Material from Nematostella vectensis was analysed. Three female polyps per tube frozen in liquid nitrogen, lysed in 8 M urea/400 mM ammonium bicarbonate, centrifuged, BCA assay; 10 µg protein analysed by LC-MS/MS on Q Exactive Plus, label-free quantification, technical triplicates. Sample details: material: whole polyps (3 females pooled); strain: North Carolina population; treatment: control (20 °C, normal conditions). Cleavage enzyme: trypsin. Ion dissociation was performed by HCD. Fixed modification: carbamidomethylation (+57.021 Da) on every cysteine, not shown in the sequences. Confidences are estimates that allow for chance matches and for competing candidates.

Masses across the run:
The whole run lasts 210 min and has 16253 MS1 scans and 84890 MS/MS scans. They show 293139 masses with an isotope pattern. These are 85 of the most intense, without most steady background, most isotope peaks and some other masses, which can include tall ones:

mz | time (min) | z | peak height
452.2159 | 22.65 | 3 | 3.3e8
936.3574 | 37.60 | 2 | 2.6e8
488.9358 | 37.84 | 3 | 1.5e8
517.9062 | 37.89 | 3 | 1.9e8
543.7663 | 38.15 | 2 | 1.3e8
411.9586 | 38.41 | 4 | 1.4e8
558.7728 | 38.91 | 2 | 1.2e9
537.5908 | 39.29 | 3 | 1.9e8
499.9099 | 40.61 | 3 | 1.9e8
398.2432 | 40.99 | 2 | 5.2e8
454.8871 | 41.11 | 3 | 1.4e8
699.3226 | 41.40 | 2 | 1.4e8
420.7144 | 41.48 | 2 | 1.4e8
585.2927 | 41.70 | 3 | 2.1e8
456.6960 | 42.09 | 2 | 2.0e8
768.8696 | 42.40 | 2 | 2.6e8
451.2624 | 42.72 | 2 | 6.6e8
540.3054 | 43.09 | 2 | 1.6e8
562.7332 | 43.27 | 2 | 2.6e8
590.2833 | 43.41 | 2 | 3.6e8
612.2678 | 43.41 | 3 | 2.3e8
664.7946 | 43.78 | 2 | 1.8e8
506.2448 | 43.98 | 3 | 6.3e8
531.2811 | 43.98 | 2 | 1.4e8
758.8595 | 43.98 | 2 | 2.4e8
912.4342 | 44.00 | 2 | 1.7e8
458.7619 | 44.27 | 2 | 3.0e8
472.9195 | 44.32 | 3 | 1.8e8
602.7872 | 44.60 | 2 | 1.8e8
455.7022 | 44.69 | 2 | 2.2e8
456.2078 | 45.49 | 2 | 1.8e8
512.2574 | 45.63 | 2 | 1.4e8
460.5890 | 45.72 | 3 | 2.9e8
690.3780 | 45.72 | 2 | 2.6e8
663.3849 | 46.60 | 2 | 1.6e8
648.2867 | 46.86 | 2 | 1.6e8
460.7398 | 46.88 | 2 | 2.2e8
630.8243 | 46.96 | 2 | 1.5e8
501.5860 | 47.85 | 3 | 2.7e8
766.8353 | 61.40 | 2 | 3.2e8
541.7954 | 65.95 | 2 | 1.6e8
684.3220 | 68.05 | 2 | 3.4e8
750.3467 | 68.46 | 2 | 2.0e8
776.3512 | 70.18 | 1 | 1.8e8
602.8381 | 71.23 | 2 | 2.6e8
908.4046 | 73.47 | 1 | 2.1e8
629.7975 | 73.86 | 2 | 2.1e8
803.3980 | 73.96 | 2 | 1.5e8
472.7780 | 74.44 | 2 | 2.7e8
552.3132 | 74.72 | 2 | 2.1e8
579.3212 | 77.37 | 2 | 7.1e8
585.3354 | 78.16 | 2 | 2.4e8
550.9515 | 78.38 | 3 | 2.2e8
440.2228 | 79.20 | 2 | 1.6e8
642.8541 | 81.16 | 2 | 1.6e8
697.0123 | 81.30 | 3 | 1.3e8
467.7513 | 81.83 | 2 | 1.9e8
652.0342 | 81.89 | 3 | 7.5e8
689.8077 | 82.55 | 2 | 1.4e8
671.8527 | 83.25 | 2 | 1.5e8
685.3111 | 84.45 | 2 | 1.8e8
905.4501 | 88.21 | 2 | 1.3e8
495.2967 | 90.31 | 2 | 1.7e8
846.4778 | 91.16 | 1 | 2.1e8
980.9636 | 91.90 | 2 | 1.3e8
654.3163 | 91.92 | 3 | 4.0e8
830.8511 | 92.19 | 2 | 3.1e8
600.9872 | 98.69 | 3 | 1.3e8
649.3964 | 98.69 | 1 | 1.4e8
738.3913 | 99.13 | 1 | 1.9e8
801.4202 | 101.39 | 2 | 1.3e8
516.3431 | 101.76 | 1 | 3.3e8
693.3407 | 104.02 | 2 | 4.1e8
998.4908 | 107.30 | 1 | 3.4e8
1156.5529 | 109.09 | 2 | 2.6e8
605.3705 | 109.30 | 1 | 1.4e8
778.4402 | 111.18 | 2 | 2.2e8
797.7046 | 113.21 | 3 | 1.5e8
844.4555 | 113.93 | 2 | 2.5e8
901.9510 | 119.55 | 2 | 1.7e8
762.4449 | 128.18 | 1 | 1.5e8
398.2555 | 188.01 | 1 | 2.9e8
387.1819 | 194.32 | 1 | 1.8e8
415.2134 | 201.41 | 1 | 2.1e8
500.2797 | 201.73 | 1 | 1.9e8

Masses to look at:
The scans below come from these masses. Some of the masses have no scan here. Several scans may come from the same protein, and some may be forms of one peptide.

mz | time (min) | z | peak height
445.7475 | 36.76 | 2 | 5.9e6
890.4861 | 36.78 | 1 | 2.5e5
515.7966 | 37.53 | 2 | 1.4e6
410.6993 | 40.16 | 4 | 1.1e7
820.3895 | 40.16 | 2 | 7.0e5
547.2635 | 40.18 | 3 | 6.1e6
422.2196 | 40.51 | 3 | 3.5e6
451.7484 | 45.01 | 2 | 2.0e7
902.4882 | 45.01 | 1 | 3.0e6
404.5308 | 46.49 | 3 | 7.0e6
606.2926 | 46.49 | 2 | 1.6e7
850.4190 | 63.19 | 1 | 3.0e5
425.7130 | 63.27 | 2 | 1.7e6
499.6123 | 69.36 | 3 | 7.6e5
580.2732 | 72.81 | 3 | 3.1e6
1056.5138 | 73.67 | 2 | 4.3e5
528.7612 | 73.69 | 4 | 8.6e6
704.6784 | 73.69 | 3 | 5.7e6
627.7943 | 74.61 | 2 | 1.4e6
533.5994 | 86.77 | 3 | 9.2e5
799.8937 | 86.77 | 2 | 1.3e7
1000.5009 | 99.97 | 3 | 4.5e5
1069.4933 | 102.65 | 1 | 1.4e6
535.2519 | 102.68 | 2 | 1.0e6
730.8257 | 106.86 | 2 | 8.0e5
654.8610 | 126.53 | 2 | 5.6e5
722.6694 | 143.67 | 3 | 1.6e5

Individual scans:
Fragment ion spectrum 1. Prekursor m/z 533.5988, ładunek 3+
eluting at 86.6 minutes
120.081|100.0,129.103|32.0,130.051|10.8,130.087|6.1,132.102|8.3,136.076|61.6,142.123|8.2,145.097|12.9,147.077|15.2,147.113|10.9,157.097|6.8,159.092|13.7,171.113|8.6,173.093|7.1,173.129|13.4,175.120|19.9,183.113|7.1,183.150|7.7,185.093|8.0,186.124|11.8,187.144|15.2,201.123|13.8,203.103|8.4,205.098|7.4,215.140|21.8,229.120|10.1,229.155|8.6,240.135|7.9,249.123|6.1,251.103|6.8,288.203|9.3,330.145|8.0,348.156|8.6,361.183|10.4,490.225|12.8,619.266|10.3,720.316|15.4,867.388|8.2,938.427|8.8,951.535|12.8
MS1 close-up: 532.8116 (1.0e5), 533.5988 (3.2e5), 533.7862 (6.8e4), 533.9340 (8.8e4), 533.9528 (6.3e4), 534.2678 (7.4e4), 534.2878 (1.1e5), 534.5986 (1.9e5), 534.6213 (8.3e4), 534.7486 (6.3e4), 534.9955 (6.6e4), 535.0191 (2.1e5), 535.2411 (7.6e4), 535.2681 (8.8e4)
Possible identities:
1) ITPSYVAFTEEGER (0.99)
Annotation: imm(F) at 120.081 | imm(Y) at 136.076 | b2 at 215.140 | y1 at 175.120 | y6 at 720.316 | a2 at 187.144 | y4 at 490.225 | y3 at 361.183 | y5 at 619.266 | y8 at 938.427 | internal VA at 171.113 | internal PSY at 348.156 | y7 at 867.388 | internal PS at 185.093 | internal PSY-H2O at 330.145 | internal SY at 251.103 | internal PS-CO at 157.097 | internal FT at 249.123

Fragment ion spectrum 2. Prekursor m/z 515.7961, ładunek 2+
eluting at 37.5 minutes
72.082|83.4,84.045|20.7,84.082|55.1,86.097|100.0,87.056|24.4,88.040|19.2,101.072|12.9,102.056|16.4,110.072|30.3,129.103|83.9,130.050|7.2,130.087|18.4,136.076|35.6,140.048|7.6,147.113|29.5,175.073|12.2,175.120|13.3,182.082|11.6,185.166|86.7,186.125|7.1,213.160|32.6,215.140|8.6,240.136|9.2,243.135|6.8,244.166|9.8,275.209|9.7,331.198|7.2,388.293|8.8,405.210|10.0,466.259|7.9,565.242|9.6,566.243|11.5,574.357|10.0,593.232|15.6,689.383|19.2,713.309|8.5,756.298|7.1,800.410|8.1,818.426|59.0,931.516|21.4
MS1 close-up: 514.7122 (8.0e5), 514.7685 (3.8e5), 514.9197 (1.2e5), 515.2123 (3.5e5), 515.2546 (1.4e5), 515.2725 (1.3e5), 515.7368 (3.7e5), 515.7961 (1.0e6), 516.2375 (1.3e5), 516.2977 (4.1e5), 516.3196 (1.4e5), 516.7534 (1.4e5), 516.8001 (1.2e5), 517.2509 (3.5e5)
Possible identities:
1) VLEDADLKK (0.99)
Annotation: imm(L/I) at 86.097 | a2 at 185.166 | y1-H2O at 129.103 | imm(V) at 72.082 | y7 at 818.426 | imm(K-NH3) at 84.082 | b2 at 213.160 | y1 at 147.113 | y8 at 931.516 | imm(E-H2O) at 84.045 | y6 at 689.383 | imm(D) at 88.040 | y1-NH3 at 130.087 | imm(E) at 102.056 | y5 at 574.357 | y2 at 275.209 | y3 at 388.293 | internal LE-CO at 215.140 | y7-H2O at 800.410 | y8 2+ at 466.259 | internal LE at 243.135

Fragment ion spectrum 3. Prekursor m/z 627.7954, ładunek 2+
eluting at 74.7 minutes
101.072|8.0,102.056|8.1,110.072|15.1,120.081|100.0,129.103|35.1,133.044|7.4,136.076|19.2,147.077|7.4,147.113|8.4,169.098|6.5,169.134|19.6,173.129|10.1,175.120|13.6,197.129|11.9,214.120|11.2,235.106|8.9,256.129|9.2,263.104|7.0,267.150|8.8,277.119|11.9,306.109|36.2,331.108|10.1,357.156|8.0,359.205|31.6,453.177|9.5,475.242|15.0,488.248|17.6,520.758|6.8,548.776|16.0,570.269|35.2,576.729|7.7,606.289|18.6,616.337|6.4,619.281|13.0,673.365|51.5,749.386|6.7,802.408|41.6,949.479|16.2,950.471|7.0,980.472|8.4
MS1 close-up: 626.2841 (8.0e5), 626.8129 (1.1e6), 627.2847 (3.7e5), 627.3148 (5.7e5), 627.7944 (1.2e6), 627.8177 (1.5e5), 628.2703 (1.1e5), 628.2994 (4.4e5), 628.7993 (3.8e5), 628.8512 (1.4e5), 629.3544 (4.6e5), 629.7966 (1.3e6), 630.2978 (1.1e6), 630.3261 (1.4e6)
Possible identities:
1) [Carbamyl]-DFFEGKEPSR (0.80)
Annotation: imm(F) at 120.081 | y6 at 673.365 | y7 at 802.408 | b2 at 306.109 | y3 at 359.205 | y4 at 488.248 | y8 at 949.479 | y9 2+ at 548.776 | y8 2+ at 475.242 | y1 at 175.120 | parent-NH3 2+ at 619.281 | internal FE at 277.119 | b3 at 453.177 | imm(E) at 102.056 | y5 at 616.337

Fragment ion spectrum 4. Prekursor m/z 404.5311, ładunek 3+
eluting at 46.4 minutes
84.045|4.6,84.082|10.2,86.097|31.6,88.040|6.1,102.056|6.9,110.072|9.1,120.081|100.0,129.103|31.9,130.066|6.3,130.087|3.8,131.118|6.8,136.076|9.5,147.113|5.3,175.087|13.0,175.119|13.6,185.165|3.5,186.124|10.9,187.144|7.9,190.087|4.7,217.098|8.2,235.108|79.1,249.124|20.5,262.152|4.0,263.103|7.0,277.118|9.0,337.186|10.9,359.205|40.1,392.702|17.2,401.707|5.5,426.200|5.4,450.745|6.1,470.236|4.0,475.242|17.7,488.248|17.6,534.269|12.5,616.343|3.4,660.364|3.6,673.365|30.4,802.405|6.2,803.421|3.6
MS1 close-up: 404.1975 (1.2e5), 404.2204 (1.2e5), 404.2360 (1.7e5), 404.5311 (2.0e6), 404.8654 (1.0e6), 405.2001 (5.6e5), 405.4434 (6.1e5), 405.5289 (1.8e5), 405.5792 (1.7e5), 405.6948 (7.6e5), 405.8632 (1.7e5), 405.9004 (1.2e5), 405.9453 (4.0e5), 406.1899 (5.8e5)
Possible identities:
1) DFFEGKEPSR (0.99)
Annotation: imm(F) at 120.081 | a2 at 235.108 | y3 at 359.205 | y6 at 673.365 | internal FE-CO at 249.124 | y8 2+ at 475.242 | y4 at 488.248 | y7-H2O 2+ at 392.702 | y1 at 175.119 | internal GK at 186.124 | y6 2+ at 337.186 | imm(K-NH3) at 84.082 | internal FE at 277.118 | b2 at 263.103 | imm(E) at 102.056 | y7 at 802.405 | a1 at 88.040 | y7 2+ at 401.707 | imm(E-H2O) at 84.045 | y4-H2O at 470.236 | y2 at 262.152 | y5 at 616.343

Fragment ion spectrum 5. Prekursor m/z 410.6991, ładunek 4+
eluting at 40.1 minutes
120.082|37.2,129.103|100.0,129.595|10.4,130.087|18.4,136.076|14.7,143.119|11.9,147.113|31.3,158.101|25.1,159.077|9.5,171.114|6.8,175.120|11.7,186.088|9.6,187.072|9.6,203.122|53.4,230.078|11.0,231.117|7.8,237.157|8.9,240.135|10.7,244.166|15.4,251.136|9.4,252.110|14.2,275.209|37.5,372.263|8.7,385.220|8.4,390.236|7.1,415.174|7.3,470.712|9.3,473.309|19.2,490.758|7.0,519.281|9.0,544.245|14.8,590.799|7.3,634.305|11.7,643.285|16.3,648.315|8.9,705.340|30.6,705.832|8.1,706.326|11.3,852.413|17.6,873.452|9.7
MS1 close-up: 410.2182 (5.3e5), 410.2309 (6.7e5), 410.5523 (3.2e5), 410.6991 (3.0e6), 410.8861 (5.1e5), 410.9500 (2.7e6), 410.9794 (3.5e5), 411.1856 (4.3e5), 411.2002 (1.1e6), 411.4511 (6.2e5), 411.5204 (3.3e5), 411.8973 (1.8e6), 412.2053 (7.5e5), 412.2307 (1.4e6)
Possible identities:
1) MVNDAEKFADEDKK (0.99)
Annotation: y1-H2O at 129.103 | a2 at 203.122 | y2 at 275.209 | imm(F) at 120.082 | y1 at 147.113 | y6 at 705.340 | y1-NH3 at 130.087 | y7 at 852.413 | y5 at 634.305 | internal ND at 230.078 | y2-NH3 2+ at 129.595 | internal DA at 187.072 | internal DA-CO at 159.077 | y4-H2O 2+ at 251.136 | y4 at 519.281 | y11 2+ at 648.315 | b2 at 231.117 | y10 2+ at 590.799 | y3 at 390.236 | y8 2+ at 490.758

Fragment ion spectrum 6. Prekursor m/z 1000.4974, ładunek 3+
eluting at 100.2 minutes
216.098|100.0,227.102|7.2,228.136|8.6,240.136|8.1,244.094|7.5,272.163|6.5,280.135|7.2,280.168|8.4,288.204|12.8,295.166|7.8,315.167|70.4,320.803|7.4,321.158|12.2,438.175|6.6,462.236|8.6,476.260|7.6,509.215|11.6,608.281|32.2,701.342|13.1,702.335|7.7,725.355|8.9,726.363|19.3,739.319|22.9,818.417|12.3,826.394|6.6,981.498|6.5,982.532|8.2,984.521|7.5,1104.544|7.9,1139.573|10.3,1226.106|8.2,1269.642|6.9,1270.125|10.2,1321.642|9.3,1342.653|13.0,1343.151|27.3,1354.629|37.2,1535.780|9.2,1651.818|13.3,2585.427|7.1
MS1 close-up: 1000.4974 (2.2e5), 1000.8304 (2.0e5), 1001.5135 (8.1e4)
Possible identities:
1) SQVFSTAADNQNTVTIQVFEGERPMTK as its M+1 isotope (0.40)
2) SQVFSTAADNQN[Deamidated]TVTIQVFEGERPMTK (0.25)
3) SQVFSTAADN[Deamidated]QNTVTIQVFEGERPMTK (0.20)
4) SQVFSTAADNQ[Deamidated]NTVTIQVFEGERPMTK (0.05)
The extra dalton could be deamidation or an isotope peak.
Annotation for the leading candidate: b2 at 216.098 | b3 at 315.167 | y24 2+ 13C at 1343.151 | y24 2+ at 1342.653 | y7 at 818.417 | y20 2+ at 1139.573 | y11 at 1321.642 | y13 at 1535.780 | b4 at 462.236 | y4 at 476.260

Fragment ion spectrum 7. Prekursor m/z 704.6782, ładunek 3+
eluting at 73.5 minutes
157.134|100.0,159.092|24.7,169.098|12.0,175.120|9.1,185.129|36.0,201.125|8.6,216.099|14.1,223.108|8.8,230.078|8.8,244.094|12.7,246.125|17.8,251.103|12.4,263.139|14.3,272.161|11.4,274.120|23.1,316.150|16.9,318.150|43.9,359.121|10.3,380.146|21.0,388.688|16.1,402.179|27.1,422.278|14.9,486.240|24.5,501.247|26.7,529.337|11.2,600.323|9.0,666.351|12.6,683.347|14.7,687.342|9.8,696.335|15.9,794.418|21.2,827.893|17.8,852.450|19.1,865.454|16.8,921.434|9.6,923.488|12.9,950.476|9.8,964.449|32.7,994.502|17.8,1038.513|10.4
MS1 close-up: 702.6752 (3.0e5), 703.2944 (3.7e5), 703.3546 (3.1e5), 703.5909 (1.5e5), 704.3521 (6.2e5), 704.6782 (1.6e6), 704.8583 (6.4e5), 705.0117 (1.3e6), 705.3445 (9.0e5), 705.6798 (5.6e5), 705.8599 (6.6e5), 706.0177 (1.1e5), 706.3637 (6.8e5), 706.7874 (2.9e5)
Possible identities:
1) AISWMDKNQDASVEDFKK (0.90)
Annotation: a2 at 157.134 | b2 at 185.129 | y16 2+ at 964.449 | imm(W) at 159.092 | internal SW at 274.120 | y7 at 852.450 | y14 2+ at 827.893 | internal SW-CO at 246.125 | internal SVE at 316.150 | y3 at 422.278 | internal QD-CO at 216.099 | y8 at 923.488 | internal QD at 244.094 | y5 at 666.351 | b3 at 272.161 | y9 at 1038.513 | internal IS at 201.125

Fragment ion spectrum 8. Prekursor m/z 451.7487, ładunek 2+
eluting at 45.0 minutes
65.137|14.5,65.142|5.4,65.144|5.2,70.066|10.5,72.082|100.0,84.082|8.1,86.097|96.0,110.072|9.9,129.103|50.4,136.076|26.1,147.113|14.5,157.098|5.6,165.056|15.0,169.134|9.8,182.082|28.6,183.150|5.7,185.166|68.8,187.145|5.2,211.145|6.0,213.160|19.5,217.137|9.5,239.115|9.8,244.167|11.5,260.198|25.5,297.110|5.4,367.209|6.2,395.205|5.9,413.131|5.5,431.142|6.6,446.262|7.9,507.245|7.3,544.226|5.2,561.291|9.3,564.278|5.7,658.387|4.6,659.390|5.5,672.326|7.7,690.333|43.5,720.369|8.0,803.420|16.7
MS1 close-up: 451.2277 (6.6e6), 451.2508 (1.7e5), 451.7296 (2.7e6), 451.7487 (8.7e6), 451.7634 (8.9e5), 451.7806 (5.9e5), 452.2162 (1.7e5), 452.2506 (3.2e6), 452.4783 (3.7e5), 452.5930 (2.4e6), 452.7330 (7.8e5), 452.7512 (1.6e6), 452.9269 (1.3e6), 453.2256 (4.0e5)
Against scan 2, this peptide measures about 128.09 Da lighter. The peaks in common include scan 2's b2 and y1. Shifted by that mass: scan 2's y3 to 260.198 (y2 here), y5 to 446.262 (y4 here), y6 to 561.291 (y5 here), y7 to 690.333 (y6 here), y8 to 803.420 (y7 here).
Possible identities:
1) VLEDADLK (0.99)
Annotation: imm(V) at 72.082 | imm(L/I) at 86.097 | a2 at 185.166 | y1-H2O at 129.103 | y6 at 690.333 | y2 at 260.198 | b2 at 213.160 | y7 at 803.420 | y1 at 147.113 | y5 at 561.291 | imm(K-NH3) at 84.082 | y4 at 446.262 | y6-H2O at 672.326 | internal EDAD at 431.142

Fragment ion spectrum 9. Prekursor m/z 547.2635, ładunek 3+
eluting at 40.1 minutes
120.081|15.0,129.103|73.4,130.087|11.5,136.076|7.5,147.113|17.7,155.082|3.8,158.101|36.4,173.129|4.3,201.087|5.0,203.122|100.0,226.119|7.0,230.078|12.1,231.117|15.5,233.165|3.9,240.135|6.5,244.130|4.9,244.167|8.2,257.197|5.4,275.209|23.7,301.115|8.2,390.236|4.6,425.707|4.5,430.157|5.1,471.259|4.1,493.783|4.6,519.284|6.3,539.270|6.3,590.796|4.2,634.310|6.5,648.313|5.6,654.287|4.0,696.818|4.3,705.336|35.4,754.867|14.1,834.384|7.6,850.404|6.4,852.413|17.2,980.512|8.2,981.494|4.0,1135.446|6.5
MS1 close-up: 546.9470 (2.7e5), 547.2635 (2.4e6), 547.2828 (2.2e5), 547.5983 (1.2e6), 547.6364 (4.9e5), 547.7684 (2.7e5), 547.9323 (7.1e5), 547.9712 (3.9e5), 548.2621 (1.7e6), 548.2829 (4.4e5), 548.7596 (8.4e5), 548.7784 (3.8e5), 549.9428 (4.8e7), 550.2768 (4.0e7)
Same neutral mass as scan 5, in a different charge state and at about the same time. Shared peaks include scan 5's y1, y2, y3, y4, y5, y7, y10 2+ and y11 2+.
Possible identities:
1) MVNDAEKFADEDKK (0.99)
Annotation: a2 at 203.122 | y1-H2O at 129.103 | y2 at 275.209 | y1 at 147.113 | y7 at 852.413 | b2 at 231.117 | imm(F) at 120.081 | y13 2+ at 754.867 | internal ND at 230.078 | y1-NH3 at 130.087 | internal NDA at 301.115 | y8 at 980.512 | y5 at 634.310 | y4 at 519.284 | y11 2+ at 648.313 | y2-H2O at 257.197 | internal NDAE at 430.157 | internal AE at 201.087 | internal DK at 244.130 | y3 at 390.236 | y12-NH3 2+ at 696.818 | y10 2+ at 590.796

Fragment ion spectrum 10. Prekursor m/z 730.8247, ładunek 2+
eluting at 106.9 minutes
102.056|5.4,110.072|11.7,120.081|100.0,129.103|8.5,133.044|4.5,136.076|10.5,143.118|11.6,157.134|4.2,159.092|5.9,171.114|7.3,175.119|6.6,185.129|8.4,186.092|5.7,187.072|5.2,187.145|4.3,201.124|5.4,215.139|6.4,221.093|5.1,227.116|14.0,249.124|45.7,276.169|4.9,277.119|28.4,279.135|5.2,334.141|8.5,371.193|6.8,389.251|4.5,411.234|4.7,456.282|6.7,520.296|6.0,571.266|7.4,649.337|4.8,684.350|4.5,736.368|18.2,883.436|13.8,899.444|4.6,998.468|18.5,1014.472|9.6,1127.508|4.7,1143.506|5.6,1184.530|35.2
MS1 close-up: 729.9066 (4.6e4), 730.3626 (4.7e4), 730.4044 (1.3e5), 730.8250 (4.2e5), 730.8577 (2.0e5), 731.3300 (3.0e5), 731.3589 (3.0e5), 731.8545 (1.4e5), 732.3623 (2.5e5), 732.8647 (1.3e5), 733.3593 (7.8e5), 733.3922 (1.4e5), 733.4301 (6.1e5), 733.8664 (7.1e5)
Possible identities:
1) FEGEDFSEMLTR (0.99)
Annotation: imm(F) at 120.081 | a2 at 249.124 | y10 at 1184.530 | b2 at 277.119 | y8 at 998.468 | y6 at 736.368 | y7 at 883.436 | b3 at 334.141 | y1 at 175.119 | internal LT at 215.139 | y4 at 520.296 | imm(E) at 102.056 | internal EG at 187.072 | y2 at 276.169 | y5 at 649.337 | y9 at 1127.508 | y3 at 389.251 | internal LT-CO at 187.145

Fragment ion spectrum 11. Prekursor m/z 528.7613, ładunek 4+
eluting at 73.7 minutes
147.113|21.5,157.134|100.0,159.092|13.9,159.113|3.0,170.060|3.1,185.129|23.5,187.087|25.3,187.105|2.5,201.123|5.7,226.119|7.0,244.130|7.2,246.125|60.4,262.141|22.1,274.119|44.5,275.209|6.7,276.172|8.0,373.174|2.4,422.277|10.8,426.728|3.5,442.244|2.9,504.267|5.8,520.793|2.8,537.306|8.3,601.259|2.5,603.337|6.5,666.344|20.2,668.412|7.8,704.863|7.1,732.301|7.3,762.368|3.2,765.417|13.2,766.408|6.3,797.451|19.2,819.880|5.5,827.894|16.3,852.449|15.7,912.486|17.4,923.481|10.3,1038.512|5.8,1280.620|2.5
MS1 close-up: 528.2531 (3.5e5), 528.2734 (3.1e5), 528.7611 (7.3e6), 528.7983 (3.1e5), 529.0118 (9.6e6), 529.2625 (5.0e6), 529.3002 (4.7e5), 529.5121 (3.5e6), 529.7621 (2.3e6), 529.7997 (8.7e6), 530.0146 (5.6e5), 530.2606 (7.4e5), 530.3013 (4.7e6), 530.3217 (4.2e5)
Same neutral mass as scan 7, at another charge and at about the same time. Recurring here: scan 7's b2, y3, y5, y7, y8, y9 and y14 2+.
Possible identities:
1) AISWMDKNQDASVEDFKK (0.99)
Annotation: a2 at 157.134 | internal SW-CO at 246.125 | internal SW at 274.119 | b2 at 185.129 | y1 at 147.113 | y5 at 666.344 | y14 2+ at 827.894 | y7 at 852.449 | imm(W) at 159.092 | y6 at 765.417 | y3 at 422.277 | y8 at 923.481 | y4 at 537.306 | internal FK at 276.172 | internal DK at 244.130 | y12 2+ at 704.863 | y2 at 275.209 | y9 at 1038.512 | internal IS at 201.123 | y7 2+ at 426.728 | y13 2+ at 762.368 | y11 at 1280.620 | internal DASV at 373.174

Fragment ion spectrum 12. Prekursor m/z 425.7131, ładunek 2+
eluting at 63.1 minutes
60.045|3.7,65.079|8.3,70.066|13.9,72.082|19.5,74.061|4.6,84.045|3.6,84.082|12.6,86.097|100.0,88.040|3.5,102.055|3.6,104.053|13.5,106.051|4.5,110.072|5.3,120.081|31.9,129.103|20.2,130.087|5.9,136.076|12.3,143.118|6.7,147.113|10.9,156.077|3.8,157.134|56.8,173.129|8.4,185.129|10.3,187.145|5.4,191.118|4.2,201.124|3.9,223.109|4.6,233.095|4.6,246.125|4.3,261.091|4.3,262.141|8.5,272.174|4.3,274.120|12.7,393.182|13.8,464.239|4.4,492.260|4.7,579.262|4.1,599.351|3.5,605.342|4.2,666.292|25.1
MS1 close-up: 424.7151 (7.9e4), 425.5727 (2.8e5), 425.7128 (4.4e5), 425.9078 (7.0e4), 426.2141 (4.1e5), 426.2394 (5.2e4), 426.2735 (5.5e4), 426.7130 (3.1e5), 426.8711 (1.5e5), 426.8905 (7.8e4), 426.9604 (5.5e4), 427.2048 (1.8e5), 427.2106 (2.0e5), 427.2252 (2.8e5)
Possible identities:
1) AISWMDK (0.99)
Annotation: imm(L/I) at 86.097 | a2 at 157.134 | y5 at 666.292 | y1-H2O at 129.103 | y3 at 393.182 | imm(M) at 104.053 | internal SW at 274.120 | imm(K-NH3) at 84.082 | y1 at 147.113 | b2 at 185.129 | y2 at 262.141 | internal IS-CO at 173.129 | y1-NH3 at 130.087 | internal SW-CO at 246.125 | y4 at 579.262 | internal IS at 201.124 | imm(S) at 60.045 | imm(D) at 88.040

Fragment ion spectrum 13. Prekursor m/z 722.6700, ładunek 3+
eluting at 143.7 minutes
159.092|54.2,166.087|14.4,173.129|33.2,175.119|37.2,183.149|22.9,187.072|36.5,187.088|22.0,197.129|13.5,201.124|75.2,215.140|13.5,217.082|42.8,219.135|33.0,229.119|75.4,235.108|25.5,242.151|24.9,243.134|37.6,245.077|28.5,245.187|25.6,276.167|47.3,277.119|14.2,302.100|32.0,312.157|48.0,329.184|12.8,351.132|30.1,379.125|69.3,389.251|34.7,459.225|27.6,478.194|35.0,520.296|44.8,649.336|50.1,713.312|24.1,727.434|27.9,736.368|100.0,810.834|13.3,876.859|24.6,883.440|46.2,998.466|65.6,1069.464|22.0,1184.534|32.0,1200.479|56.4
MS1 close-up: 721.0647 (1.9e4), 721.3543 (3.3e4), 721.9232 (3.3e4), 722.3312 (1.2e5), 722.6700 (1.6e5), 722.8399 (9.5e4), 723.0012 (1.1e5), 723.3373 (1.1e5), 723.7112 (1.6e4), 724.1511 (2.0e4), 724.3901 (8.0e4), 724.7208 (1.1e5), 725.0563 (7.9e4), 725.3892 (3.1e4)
Possible identities:
1) VEIESFFEGEDFSEMLTR as its M+1 isotope (0.99)
Annotation: y6 at 736.368 | b2 at 229.119 | a2 at 201.124 | y8 at 998.466 | y5 at 649.336 | y2 at 276.167 | y7 at 883.440 | y4 at 520.296 | internal ES at 217.082 | internal EI at 243.134 | y1 at 175.119 | internal EG at 187.072 | y3 at 389.251 | y10 at 1184.534 | internal GED at 302.100 | internal ED at 245.077 | internal SF at 235.108 | internal FE at 277.119 | internal LT-H2O at 197.129 | internal LT at 215.140

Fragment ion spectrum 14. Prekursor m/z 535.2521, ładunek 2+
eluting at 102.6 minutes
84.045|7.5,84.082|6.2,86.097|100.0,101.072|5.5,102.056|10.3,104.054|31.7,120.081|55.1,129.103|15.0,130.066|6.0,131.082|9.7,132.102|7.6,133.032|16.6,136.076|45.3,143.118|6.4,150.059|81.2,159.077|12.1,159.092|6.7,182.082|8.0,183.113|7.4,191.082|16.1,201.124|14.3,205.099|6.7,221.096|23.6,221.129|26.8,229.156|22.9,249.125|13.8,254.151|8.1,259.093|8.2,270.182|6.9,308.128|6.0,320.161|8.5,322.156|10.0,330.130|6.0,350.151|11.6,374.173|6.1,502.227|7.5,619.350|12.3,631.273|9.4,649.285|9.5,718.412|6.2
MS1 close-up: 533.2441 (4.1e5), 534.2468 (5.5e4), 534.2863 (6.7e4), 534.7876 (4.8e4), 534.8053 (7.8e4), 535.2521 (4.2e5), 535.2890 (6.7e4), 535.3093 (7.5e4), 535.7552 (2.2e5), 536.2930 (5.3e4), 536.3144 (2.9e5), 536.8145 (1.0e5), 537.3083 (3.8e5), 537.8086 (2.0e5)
Possible identities:
1) TFAAEEISAM (0.99)
Annotation: imm(L/I) at 86.097 | y1 at 150.059 | imm(F) at 120.081 | imm(M) at 104.054 | a2 at 221.129 | y2 at 221.096 | internal IS at 201.124 | b2 at 249.125 | internal SA at 159.077 | imm(E) at 102.056 | internal SA-CO at 131.082 | b6 at 649.285 | b6-H2O at 631.273 | b3 at 320.161 | internal EE at 259.093 | b5-H2O at 502.227 | imm(E-H2O) at 84.045 | internal IS-H2O at 183.113 | y3 at 308.128 | internal AEE at 330.130

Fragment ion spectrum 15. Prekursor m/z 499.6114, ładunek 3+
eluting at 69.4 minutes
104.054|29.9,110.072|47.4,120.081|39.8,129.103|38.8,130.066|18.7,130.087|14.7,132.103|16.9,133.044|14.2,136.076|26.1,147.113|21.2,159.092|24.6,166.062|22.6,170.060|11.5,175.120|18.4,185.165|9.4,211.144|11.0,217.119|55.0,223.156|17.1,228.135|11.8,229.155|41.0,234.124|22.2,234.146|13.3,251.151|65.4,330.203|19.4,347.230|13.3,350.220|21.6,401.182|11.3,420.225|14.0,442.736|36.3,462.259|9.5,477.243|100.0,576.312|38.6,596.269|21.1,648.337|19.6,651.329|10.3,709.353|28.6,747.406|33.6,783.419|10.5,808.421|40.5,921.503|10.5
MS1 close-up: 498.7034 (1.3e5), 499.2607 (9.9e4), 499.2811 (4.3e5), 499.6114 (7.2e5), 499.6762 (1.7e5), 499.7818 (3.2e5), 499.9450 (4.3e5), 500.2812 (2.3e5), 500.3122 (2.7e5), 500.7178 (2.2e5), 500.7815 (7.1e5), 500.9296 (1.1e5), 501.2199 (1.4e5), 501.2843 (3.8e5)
Possible identities:
1) SEIHEIVLVGGSTR (0.99)
Annotation: y5 at 477.243 | imm(H) at 110.072 | b7 at 808.421 | y6 at 576.312 | b6 at 709.353 | b5 at 596.269 | y1 at 175.120 | y4 at 420.225 | b8 at 921.503

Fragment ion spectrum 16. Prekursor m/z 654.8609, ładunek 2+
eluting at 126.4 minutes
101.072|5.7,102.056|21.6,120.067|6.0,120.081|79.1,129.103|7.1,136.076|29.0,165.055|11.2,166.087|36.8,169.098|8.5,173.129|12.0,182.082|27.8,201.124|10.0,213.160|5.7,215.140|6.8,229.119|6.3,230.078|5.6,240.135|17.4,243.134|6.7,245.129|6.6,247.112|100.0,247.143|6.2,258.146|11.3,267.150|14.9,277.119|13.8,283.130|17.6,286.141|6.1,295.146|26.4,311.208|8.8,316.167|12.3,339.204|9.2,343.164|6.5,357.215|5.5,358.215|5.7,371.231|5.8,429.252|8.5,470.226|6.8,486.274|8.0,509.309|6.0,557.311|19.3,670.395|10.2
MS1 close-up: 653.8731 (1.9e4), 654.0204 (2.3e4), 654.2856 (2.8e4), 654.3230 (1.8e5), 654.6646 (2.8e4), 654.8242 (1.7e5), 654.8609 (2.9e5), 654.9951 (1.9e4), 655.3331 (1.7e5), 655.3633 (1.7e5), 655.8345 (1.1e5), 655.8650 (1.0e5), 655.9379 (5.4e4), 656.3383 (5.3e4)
Possible identities:
1) VGTVIGIDLGTTY (0.90)
Annotation: imm(Y) at 136.076 | y1 at 182.082 | y2 at 283.130 | b3-H2O at 240.135 | b3 at 258.146 | b4-H2O at 339.204 | a2 at 129.103 | internal GID at 286.141 | b6-H2O at 509.309 | internal GTVI at 371.231 | b4 at 357.215

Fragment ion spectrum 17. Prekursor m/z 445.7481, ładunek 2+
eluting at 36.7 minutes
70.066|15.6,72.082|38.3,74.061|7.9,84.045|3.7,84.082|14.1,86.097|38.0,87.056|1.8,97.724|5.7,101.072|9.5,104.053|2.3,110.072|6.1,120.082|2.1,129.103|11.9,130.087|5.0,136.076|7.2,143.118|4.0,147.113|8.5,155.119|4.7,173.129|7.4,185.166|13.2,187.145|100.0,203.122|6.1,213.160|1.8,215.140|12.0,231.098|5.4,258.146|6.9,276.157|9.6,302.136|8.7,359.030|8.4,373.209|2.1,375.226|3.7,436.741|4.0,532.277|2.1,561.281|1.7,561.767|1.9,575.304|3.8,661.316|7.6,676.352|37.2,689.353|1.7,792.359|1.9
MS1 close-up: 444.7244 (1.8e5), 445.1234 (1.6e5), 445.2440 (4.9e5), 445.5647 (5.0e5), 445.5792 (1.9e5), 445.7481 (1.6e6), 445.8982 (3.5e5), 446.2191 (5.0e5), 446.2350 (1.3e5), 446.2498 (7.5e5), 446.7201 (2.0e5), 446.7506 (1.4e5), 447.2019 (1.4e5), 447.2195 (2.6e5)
Possible identities:
1) TITEAVEK (0.98)
Annotation: a2 at 187.145 | imm(V) at 72.082 | imm(L/I) at 86.097 | y6 at 676.352 | imm(K-NH3) at 84.082 | b2 at 215.140 | y1-H2O at 129.103 | y2 at 276.157 | internal TEA at 302.136 | y1 at 147.113 | a1 at 74.061 | y2-H2O at 258.146 | internal TE at 231.098 | y1-NH3 at 130.087 | parent-H2O 2+ at 436.741 | y5 at 575.304 | imm(E-H2O) at 84.045 | y3 at 375.226

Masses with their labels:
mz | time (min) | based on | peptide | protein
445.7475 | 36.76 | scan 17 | TITEAVEK | Endoplasmic reticulum chaperone BIP (A7SSL5)
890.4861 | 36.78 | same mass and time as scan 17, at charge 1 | TITEAVEK | Endoplasmic reticulum chaperone BIP (A7SSL5)
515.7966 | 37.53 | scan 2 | VLEDADLKK | Endoplasmic reticulum chaperone BIP (A7SSL5)
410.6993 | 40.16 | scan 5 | MVNDAEKFADEDKK | Endoplasmic reticulum chaperone BIP (A7SSL5)
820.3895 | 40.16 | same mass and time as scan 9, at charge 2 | MVNDAEKFADEDKK | Endoplasmic reticulum chaperone BIP (A7SSL5)
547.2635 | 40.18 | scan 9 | MVNDAEKFADEDKK | Endoplasmic reticulum chaperone BIP (A7SSL5)
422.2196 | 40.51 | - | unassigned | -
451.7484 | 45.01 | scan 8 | VLEDADLK | Endoplasmic reticulum chaperone BIP (A7SSL5)
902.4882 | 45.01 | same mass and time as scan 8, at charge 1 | VLEDADLK | Endoplasmic reticulum chaperone BIP (A7SSL5)
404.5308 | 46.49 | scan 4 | DFFEGKEPSR | Endoplasmic reticulum chaperone BIP (A7SSL5)
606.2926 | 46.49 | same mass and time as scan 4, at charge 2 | DFFEGKEPSR | Endoplasmic reticulum chaperone BIP (A7SSL5)
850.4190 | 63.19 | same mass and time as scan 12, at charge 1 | AISWMDK | Endoplasmic reticulum chaperone BIP (A7SSL5)
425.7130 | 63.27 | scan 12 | AISWMDK | Endoplasmic reticulum chaperone BIP (A7SSL5)
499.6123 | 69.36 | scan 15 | SEIHEIVLVGGSTR | Endoplasmic reticulum chaperone BIP (A7SSL5)
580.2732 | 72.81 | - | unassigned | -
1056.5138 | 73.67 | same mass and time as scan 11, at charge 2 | AISWMDKNQDASVEDFKK | Endoplasmic reticulum chaperone BIP (A7SSL5)
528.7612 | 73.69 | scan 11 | AISWMDKNQDASVEDFKK | Endoplasmic reticulum chaperone BIP (A7SSL5)
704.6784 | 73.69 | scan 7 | AISWMDKNQDASVEDFKK | Endoplasmic reticulum chaperone BIP (A7SSL5)
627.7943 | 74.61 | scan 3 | [Carbamyl]-DFFEGKEPSR (uncertain) | Endoplasmic reticulum chaperone BIP (A7SSL5), if the peptide is right
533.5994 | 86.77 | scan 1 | ITPSYVAFTEEGER | Endoplasmic reticulum chaperone BIP (A7SSL5)
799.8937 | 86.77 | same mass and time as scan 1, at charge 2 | ITPSYVAFTEEGER | Endoplasmic reticulum chaperone BIP (A7SSL5)
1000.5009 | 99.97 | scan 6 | SQVFSTAADNQNTVTIQVFEGERPMTK as its M+1 isotope (uncertain) | Endoplasmic reticulum chaperone BIP (A7SSL5)
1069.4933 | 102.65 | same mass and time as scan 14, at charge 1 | TFAAEEISAM | Endoplasmic reticulum chaperone BIP (A7SSL5)
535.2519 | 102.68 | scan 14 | TFAAEEISAM | Endoplasmic reticulum chaperone BIP (A7SSL5)
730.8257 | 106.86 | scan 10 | FEGEDFSEMLTR | Endoplasmic reticulum chaperone BIP (A7SSL5)
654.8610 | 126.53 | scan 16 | VGTVIGIDLGTTY | Endoplasmic reticulum chaperone BIP (A7SSL5)
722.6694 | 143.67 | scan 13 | VEIESFFEGEDFSEMLTR as its M+1 isotope | Endoplasmic reticulum chaperone BIP (A7SSL5)

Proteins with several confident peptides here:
- Scans 1, 2, 4, 5, 6, 7, 8, 9, 10, 11, 12, 13, 14, 15, 16 and 17: 14 peptides of Endoplasmic reticulum chaperone BIP (NEMVEDRAFT_v1g216823, A7SSL5). These scans cover residues 32-44, 66-79, 143-152, 311-328, 349-371, 381-390, 452-478, 545-558 and 597-622 of its 669 residues. Scan 3 may belong here too.